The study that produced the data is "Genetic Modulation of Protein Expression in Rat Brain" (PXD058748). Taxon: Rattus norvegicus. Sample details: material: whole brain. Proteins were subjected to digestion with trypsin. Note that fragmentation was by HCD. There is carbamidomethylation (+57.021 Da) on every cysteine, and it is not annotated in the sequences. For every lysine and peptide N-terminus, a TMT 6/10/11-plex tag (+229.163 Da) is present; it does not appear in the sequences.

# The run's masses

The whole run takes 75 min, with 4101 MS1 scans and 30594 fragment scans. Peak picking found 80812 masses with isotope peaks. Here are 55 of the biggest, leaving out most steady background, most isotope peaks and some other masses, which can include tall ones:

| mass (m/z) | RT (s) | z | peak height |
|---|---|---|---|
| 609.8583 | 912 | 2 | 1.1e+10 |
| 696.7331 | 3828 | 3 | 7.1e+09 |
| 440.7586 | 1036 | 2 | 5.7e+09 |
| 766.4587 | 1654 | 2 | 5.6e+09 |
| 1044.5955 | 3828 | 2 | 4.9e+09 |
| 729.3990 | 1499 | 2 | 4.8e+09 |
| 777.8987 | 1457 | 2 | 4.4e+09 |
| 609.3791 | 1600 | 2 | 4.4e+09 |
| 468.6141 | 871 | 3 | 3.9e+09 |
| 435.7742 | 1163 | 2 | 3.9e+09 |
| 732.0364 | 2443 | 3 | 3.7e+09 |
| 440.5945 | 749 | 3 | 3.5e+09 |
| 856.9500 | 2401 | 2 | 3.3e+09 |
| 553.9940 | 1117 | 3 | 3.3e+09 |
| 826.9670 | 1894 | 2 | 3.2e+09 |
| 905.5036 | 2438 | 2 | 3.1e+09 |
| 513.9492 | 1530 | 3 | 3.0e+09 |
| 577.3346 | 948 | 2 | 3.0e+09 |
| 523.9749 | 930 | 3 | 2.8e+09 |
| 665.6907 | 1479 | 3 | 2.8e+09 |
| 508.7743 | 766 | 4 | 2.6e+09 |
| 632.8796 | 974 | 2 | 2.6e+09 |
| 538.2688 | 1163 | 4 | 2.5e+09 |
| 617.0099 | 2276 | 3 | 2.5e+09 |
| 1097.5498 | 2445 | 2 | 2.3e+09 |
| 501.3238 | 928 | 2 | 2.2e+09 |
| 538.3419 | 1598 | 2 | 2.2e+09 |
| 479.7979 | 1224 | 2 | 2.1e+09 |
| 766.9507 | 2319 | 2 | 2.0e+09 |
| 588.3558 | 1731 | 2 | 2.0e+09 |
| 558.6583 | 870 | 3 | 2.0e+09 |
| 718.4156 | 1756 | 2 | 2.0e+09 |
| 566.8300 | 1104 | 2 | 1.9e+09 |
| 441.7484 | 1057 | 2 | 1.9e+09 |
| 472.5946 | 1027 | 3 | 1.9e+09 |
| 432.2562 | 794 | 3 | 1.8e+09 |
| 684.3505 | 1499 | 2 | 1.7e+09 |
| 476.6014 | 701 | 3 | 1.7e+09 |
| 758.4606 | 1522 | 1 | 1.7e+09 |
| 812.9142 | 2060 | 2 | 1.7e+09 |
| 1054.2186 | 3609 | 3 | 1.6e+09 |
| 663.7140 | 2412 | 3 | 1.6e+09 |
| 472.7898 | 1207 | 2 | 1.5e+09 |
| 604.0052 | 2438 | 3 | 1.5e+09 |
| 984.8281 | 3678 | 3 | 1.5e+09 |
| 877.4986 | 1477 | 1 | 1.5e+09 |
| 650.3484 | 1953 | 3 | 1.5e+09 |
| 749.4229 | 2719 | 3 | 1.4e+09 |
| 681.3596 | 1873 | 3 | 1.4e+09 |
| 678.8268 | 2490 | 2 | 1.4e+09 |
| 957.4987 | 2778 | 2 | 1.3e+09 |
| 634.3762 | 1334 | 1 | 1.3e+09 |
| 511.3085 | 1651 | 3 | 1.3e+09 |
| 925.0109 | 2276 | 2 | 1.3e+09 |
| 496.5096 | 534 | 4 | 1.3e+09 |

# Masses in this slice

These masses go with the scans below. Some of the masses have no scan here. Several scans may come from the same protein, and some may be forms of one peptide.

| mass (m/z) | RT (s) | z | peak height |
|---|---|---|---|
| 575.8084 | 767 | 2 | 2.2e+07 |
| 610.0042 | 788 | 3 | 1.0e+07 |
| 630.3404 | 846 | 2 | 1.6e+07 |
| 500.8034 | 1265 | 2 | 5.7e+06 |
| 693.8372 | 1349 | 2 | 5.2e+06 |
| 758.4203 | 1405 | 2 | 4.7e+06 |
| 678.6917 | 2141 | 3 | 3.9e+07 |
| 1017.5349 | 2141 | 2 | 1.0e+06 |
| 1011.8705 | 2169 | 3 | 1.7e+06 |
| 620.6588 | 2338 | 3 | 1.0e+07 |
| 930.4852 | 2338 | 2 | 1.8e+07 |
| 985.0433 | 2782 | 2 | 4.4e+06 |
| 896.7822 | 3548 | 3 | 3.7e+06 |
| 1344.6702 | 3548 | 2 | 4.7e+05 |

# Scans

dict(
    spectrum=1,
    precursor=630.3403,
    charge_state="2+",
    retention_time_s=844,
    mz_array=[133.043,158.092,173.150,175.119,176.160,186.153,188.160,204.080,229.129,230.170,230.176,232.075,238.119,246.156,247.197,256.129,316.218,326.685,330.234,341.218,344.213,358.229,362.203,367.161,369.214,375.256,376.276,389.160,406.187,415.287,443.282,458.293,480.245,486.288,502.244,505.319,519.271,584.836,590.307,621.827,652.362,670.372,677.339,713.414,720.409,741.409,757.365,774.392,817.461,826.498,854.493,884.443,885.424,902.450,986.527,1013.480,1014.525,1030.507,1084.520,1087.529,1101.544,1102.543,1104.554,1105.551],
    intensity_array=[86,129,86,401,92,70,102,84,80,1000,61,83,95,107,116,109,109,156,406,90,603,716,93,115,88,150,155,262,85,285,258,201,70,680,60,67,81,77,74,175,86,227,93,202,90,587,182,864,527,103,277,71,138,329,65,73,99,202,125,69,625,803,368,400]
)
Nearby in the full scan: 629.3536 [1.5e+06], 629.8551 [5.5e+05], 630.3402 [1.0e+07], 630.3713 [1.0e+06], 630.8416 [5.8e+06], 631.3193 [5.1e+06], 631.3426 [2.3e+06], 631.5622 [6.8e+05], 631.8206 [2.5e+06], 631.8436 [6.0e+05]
Marked peaks:
cleaved tag	230.170
y7	774.392
b1	358.229
b2	486.288
b5	741.409
a1	330.234
y1	175.119
y8	902.450
b6	854.493
y3-NH3	389.160
b4	670.372
a5	713.414
a2	458.293
y7-NH3	757.365
precursor-NH3++	621.827
y8-NH3	885.424
y1-NH3	158.092
PSA internal	256.129
y2	246.156
a6	826.498
b7	1014.525
PSA-H2O internal	238.119
y6	677.339
PSAL internal	369.214
b4-H2O	652.362
immonium C(cam)	133.043
y3	406.187
CA-CO internal	204.080
CA internal	232.075
y4	519.271
y2-NH3	229.129
y5	590.307
y8-H2O	884.443
a7	986.527
y4-NH3	502.244
Plausible peptides:
  QQPSALCAR [99%]

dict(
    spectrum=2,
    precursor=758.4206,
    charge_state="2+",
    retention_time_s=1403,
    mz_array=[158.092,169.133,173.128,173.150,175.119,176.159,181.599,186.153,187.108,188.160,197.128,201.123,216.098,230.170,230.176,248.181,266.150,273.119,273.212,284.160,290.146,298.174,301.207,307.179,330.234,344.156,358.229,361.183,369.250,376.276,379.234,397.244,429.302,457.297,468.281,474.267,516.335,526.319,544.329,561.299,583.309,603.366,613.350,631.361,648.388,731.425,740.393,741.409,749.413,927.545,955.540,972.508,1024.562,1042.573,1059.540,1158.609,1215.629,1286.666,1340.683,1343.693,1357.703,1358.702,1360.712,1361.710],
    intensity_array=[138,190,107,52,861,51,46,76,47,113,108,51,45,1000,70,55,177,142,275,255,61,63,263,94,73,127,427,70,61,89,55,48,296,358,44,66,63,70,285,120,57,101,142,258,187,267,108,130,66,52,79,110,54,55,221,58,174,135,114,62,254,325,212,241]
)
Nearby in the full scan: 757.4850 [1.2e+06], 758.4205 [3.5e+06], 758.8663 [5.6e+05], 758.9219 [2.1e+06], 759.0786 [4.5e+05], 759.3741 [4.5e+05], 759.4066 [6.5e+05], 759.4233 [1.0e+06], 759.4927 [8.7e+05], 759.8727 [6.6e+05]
Marked peaks:
cleaved tag	230.170
y1	175.119
b2	358.229
b3	457.297
a3	429.302
b4	544.329
a1	273.212
b1	301.207
b5	631.361
PVS internal	284.160
y10	1059.540
PV-CO internal	169.133
PVS-H2O internal	266.150
y12	1215.629
y2-NH3	273.119
b5-H2O	613.350
y1-NH3	158.092
b6-H2O	741.409
y3-NH3	344.156
y5	561.299
y9	972.508
y7-NH3	740.393
PV internal	197.128
SL-CO internal	173.128
a5	603.366
b8	955.540
a2	330.234
y3	361.183
b4-H2O	526.319
precursor-H2O++	749.413
y4	474.267
a4	516.335
y2	290.146
y11	1158.609
PVSLAD internal	583.309
b9	1042.573
b9-H2O	1024.562
a8	927.545
SL internal	201.123
PVSL internal	397.244
VS internal	187.108
SQ internal	216.098
PVSLA internal	468.281
Plausible peptides:
  AGVSSQPVSLADR [99%]

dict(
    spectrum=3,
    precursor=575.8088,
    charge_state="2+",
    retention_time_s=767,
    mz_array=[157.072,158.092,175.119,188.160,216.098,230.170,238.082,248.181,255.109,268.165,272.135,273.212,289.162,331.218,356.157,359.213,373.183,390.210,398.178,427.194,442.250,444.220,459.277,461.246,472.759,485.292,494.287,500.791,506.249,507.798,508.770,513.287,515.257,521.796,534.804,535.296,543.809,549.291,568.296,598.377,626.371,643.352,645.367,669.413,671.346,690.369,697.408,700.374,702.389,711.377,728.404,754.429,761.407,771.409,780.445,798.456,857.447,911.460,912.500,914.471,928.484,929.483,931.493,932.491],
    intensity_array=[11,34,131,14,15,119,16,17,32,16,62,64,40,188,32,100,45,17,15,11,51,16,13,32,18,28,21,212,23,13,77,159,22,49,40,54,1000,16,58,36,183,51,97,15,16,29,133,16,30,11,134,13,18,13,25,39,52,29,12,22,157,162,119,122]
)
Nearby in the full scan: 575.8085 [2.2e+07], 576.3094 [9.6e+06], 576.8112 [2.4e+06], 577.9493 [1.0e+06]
Marked peaks:
precursor-CH4SO++	543.809
a1	331.218
b4-CH4SO	626.371
b3-CH4SO	513.287
y7-CH4SO	728.404
b5-CH4SO	697.408
y1	175.119
cleaved tag	230.170
b1	359.213
y6	645.367
y2-NH3	272.135
b2-CH4SO	442.250
y3-NH3	373.183
y2	289.162
b6-CH4SO	798.456
y1-NH3	158.092
y4	461.246
b4	690.369
b2	506.249
b5	761.407
y3	390.210
y4-NH3	444.220
a3	549.291
b7-CH4SO	912.500
Plausible peptides:
  EM[Oxidation]ALATNR [99%]

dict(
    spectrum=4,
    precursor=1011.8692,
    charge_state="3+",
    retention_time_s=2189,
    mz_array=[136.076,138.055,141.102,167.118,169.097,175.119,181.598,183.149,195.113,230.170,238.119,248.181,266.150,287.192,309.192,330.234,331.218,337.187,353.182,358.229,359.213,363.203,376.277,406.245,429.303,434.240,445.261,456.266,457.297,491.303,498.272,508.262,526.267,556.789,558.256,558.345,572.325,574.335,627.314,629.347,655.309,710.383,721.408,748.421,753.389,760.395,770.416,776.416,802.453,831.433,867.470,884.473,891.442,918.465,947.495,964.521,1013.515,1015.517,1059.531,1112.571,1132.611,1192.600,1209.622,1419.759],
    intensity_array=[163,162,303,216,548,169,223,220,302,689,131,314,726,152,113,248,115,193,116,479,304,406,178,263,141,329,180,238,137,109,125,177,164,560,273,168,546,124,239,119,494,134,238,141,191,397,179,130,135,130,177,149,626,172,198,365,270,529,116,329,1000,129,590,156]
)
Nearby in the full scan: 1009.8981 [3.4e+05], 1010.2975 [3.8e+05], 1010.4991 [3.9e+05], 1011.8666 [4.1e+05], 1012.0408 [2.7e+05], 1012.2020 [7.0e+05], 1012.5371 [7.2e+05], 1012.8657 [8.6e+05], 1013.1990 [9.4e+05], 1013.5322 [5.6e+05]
Marked peaks:
PPA internal	266.150
cleaved tag	230.170
y12	1209.622
y11++	556.789
y10	1015.517
PPPAYE internal	655.309
PPPA internal	363.203
y7	760.395
PPAPA internal	434.240
y11	1112.571
b1	359.213
PPAYE internal	558.256
b7	1013.515
b5	721.408
b2	456.266
PAPA internal	337.187
y10++	508.262
y9	918.465
y1	175.119
PPPAY internal	526.267
immonium Y	136.076
y14	1419.759
b6	884.473
y14++	710.383
y8	831.433
PPSA internal	353.182
a1	331.218
Plausible peptides:
  EPPPAYEPPAPAPAPLPPPSAPSVQSSR [99%]

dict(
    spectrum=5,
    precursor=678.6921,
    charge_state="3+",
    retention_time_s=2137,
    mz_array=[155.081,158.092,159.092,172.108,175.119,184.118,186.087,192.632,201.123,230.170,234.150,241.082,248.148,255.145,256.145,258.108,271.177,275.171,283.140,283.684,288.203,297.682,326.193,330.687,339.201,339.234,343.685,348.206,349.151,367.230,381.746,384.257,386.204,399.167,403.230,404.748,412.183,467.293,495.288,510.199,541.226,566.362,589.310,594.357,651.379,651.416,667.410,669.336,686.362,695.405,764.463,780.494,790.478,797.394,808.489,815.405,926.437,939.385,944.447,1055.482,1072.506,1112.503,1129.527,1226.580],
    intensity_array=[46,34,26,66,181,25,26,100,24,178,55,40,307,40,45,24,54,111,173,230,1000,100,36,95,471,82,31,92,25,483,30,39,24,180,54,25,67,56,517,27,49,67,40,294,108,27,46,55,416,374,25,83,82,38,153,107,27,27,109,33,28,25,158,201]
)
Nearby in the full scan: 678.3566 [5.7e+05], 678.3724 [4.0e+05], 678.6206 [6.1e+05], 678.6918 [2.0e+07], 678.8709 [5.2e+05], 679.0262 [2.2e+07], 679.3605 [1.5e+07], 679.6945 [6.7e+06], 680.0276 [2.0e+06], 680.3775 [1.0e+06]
Marked peaks:
y2	288.203
b2	495.288
b1	367.230
b4-H2O++	339.201
y5	686.362
b4	695.405
b2++	248.148
b3	594.357
y10	1226.580
y1	175.119
PWD internal	399.167
cleaved tag	230.170
PGQ internal	283.140
y9	1129.527
b5	808.489
y7	944.447
y6	815.405
b3++	297.682
b4++	348.206
a5	780.494
b5-H2O	790.478
a1	339.234
PGQE internal	412.183
a3	566.362
a2	467.293
y5-NH3	669.336
y2-NH3	271.177
y3	403.230
PGQEE internal	541.226
PG internal	155.081
a4	667.410
y4	589.310
y6-H2O	797.394
y1-NH3	158.092
y8-NH3	1055.482
y5++	343.685
y8	1072.506
y7-H2O	926.437
immonium W	159.092
GQ internal	186.087
y9-NH3	1112.503
b5++	404.748
b1++	184.118
QE internal	258.108
y3-NH3	386.204
VT internal	201.123
Plausible peptides:
  HQVTLPGQEEPWDIR [99%]

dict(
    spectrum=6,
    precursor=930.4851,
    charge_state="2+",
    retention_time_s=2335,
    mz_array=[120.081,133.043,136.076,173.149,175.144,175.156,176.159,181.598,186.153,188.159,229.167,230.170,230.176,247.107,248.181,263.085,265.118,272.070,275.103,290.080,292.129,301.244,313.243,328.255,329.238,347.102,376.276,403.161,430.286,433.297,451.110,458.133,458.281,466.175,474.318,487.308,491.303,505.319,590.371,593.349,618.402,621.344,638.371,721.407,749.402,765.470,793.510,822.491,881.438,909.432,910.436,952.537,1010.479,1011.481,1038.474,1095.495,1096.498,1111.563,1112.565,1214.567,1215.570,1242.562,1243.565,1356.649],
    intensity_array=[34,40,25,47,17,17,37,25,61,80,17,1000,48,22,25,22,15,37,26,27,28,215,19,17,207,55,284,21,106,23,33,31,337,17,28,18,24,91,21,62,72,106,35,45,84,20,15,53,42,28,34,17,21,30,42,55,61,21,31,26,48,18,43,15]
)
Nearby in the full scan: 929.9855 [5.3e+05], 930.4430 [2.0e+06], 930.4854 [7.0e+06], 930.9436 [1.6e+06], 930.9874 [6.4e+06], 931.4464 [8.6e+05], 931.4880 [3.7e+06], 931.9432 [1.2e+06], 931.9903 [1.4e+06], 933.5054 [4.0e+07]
Marked peaks:
cleaved tag	230.170
b2	458.281
y1	376.276
a1	301.244
b1	329.238
a2	430.286
b3	621.344
y2	505.319
b4	749.402
y3	618.402
a3	593.349
b7 isotope	1096.498
CEG internal	347.102
b7	1095.495
y5	822.491
a4	721.407
a5	881.438
b6	1038.474
immonium C(cam)	133.043
CE-H2O internal	272.070
immonium F	120.081
YQ internal	292.129
b5	909.432
CE internal	290.080
a8	1214.567
immonium Y	136.076
a6	1010.479
y7	1111.563
y4	765.470
b8	1242.562
y2-H2O	487.308
Plausible peptides:
  VEYQCEGFLEK [99%]

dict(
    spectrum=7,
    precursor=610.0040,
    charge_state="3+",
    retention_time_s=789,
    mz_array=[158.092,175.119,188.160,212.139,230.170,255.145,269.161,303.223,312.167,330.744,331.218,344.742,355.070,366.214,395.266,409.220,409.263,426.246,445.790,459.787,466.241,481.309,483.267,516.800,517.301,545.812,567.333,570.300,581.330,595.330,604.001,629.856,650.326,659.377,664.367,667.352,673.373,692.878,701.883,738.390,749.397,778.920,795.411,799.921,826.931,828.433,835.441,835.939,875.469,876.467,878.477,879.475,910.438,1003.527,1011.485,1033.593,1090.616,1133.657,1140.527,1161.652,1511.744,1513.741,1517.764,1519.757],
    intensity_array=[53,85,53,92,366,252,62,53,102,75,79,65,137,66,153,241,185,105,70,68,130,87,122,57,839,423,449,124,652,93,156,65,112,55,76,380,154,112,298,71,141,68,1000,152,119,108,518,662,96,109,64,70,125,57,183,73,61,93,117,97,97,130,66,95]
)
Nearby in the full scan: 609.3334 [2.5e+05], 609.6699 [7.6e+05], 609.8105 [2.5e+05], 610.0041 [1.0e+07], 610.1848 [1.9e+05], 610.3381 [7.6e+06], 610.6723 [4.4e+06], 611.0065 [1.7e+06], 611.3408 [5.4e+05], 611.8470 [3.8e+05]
Marked peaks:
y9	795.411
b5++	517.301
b7++	581.330
b6++	545.812
y7	667.352
cleaved tag	230.170
b10++	701.883
y2-NH3	255.145
y4-NH3	409.220
b3++	409.263
y11	1011.485
precursor-H2O+++	604.001
b9++	673.373
y13++	749.397
y5-NH3	466.241
y10	910.438
y6	570.300
y5	483.267
y12	1140.527
b10-H2O++	692.878
y7-NH3	650.326
y4	426.246
y3-NH3	312.167
b7	1161.652
a7	1133.657
y1	175.119
b1	331.218
b9-H2O++	664.367
b5	1033.593
y8	738.390
b12++	778.920
b4++	459.787
b2++	344.742
b8++	629.856
b6	1090.616
y1-NH3	158.092
a1	303.223
Plausible peptides:
  TKETDGAPSGPGPR [99%]

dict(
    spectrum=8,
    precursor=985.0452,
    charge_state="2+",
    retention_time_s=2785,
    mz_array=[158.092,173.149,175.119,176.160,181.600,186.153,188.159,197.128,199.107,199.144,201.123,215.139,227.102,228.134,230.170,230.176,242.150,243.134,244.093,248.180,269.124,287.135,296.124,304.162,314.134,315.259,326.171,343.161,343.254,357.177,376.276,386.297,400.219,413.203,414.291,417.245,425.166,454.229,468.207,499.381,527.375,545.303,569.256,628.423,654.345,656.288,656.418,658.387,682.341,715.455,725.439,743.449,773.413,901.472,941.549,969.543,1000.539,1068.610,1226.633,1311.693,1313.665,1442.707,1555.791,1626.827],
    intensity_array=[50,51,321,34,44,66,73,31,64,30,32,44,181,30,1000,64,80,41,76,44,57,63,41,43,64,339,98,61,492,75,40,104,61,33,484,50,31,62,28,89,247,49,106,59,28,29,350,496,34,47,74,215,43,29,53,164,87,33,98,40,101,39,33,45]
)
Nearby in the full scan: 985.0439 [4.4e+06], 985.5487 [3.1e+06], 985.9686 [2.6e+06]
Marked peaks:
cleaved tag	230.170
y5	658.387
b1	343.254
b2	414.291
b4	656.418
a1	315.259
y1	175.119
b3	527.375
b5	743.449
PE internal	227.102
b7	969.543
PEVQD internal	569.256
a2	386.297
y11	1313.665
PEV internal	326.171
y10	1226.633
a3	499.381
y8	1000.539
LQ internal	242.150
QD internal	244.093
EVQ internal	357.177
b5-H2O	725.439
PE-CO internal	199.107
ESP internal	314.134
y2-NH3	287.135
PEVQ internal	454.229
y3-NH3	400.219
VQD internal	343.161
a4	628.423
a7	941.549
y3	417.245
y1-NH3	158.092
y4	545.303
a5	715.455
y14	1626.827
LE-CO internal	215.139
y2	304.162
y6	773.413
ESP-H2O internal	296.124
LE internal	243.134
b10	1311.693
y12	1442.707
PEVQDL internal	682.341
b8	1068.610
y13	1555.791
SPEV internal	413.203
VQ internal	228.134
y7	901.472
Plausible peptides:
  LALESPEVQDLQLER [99%]

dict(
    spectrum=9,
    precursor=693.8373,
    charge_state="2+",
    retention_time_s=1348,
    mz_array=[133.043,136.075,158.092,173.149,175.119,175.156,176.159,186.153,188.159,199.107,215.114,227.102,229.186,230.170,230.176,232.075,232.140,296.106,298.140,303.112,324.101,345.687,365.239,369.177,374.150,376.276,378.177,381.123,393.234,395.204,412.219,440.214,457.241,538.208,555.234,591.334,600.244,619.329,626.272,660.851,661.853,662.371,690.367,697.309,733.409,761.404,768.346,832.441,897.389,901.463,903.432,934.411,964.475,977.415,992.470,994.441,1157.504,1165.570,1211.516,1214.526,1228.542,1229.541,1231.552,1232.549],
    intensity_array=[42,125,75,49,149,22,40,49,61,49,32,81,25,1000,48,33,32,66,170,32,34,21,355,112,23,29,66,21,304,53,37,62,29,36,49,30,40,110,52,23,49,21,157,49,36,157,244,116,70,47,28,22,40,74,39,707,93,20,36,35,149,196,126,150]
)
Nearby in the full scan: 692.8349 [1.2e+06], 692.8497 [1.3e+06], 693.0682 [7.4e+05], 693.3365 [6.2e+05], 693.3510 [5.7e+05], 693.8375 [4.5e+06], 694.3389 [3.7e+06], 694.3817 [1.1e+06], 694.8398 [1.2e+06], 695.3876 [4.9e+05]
Marked peaks:
cleaved tag	230.170
y9	994.441
a1	365.239
b1	393.234
y7	768.346
PEA internal	298.140
b5	761.404
b4	690.367
y1	175.119
immonium Y	136.075
b6	832.441
PEAA internal	369.177
b3	619.329
PE internal	227.102
y1-NH3	158.092
y9-NH3	977.415
y8	897.389
y3-NH3	378.177
CY-CO internal	296.106
PEAAA internal	440.214
y3	395.204
y5	626.272
PE-CO internal	199.107
y4	555.234
y6	697.309
immonium C(cam)	133.043
a7	964.475
PEAAAC internal	600.244
b7	992.470
a5	733.409
y4-NH3	538.208
CY internal	324.101
AC internal	232.075
AAC internal	303.112
y2	232.140
y2-NH3	215.114
a3	591.334
AAAC internal	374.150
a4	662.371
CYG internal	381.123
Plausible peptides:
  YPEAAACYGR [99%]

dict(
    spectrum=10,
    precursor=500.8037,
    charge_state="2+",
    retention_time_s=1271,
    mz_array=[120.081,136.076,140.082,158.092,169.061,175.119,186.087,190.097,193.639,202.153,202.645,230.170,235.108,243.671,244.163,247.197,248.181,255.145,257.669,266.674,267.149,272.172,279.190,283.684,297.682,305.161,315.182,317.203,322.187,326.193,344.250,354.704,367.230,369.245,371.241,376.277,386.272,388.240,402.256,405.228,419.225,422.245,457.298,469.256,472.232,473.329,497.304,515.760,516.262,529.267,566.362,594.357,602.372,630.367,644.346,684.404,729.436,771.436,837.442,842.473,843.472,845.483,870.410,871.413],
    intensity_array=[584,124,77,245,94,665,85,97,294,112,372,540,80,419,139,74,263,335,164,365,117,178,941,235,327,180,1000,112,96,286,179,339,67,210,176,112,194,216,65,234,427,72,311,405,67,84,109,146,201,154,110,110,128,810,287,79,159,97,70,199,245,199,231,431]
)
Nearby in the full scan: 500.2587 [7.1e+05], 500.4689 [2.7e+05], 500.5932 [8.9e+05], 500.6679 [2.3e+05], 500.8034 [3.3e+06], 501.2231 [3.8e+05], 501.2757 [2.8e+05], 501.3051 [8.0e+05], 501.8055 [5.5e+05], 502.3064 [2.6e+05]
Marked peaks:
b4	630.367
y1	175.119
cleaved tag	230.170
y2-NH3	255.145
y1-NH3	158.092
b2	388.240
y2	272.172
y3	371.241
b5	729.436
a4	602.372
b1	317.203
a3	473.329
y6	684.404
Plausible peptides:
  SALEVPR [95%]

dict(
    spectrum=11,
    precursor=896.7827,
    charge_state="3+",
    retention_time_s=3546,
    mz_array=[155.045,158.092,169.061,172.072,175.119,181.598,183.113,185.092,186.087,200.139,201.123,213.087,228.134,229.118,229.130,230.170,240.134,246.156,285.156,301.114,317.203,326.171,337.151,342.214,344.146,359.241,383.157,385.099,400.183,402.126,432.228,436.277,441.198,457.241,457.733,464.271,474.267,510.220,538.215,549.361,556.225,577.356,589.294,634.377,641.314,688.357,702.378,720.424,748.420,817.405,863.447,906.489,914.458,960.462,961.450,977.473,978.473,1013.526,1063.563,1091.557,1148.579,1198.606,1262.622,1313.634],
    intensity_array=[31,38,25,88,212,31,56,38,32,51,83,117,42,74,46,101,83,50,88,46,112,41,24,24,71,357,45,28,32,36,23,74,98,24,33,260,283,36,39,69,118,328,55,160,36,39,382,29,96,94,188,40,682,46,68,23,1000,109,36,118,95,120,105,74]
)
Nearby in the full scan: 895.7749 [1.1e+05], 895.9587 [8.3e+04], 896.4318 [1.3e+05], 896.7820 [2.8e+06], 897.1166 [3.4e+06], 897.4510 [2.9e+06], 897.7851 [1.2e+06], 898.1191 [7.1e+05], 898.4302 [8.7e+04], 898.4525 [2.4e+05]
Marked peaks:
b7	978.473
y8	914.458
y6	702.378
y3	359.241
b3	577.356
y4	474.267
b2	464.271
y1	175.119
b6	863.447
b4	634.377
y11	1198.606
PDLDD internal	556.225
b8	1091.557
PD internal	213.087
b1	317.203
y9	1013.526
b10	1262.622
cleaved tag	230.170
PDLD internal	441.198
b5	748.420
b9	1148.579
y7	817.405
LGN internal	285.156
GN internal	172.072
DI-CO internal	201.123
a2	436.277
DI internal	229.118
y12	1313.634
DDI internal	344.146
a3	549.361
b7-NH3	961.450
y5	589.294
NL-CO internal	200.139
y2	246.156
b7-H2O	960.462
DGQ internal	301.114
y2-NH3	229.130
NL internal	228.134
PDL internal	326.171
y1-NH3	158.092
PD-CO internal	185.092
a8	1063.563
GNDD internal	402.126
y8++	457.733
GQ internal	186.087
LGND internal	400.183
a5	720.424
y3-NH3	342.214
y4-NH3	457.241
FLGN internal	432.228
Plausible peptides:
  SFLGNDDIGNLDGQVPDLDDLAR [99%]

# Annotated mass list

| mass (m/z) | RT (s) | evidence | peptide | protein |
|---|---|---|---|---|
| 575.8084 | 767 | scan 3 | EM[Oxidation]ALATNR | Vps37c |
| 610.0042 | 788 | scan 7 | TKETDGAPSGPGPR | Ccsap |
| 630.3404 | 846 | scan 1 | QQPSALCAR | Ccsap |
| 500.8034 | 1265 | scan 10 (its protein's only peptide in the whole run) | SALEVPR | Cog2 (rests on one peptide) |
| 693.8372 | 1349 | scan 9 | YPEAAACYGR | Stub1 |
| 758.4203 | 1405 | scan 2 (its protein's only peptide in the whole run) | AGVSSQPVSLADR | Elapor1 (rests on one peptide) |
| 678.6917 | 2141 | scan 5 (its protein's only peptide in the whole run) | HQVTLPGQEEPWDIR | Urm1 (rests on one peptide) |
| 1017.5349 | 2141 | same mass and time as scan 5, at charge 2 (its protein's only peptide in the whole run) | HQVTLPGQEEPWDIR | Urm1 (rests on one peptide) |
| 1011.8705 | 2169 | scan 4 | EPPPAYEPPAPAPAPLPPPSAPSVQSSR | Scamp3 |
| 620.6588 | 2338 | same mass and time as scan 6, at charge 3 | VEYQCEGFLEK | Myo5a |
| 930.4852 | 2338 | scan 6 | VEYQCEGFLEK | Myo5a |
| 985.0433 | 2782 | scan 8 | LALESPEVQDLQLER | Vps37c |
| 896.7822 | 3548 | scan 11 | SFLGNDDIGNLDGQVPDLDDLAR | Ranbp2 |
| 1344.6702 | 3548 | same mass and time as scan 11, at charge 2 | SFLGNDDIGNLDGQVPDLDDLAR | Ranbp2 |

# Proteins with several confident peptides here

- Scans 1 and 7: 2 peptides of Centriole, cilia and spindle-associated protein (Ccsap, A0ABK0LGN9). These scans cover residues 216-238 of its 347 residues.
- Scans 3 and 8: 2 peptides of Vacuolar protein sorting 37C (Yeast) (Predicted) (Vps37c, M0R461). These scans cover residues 25-47 of its 353 residues.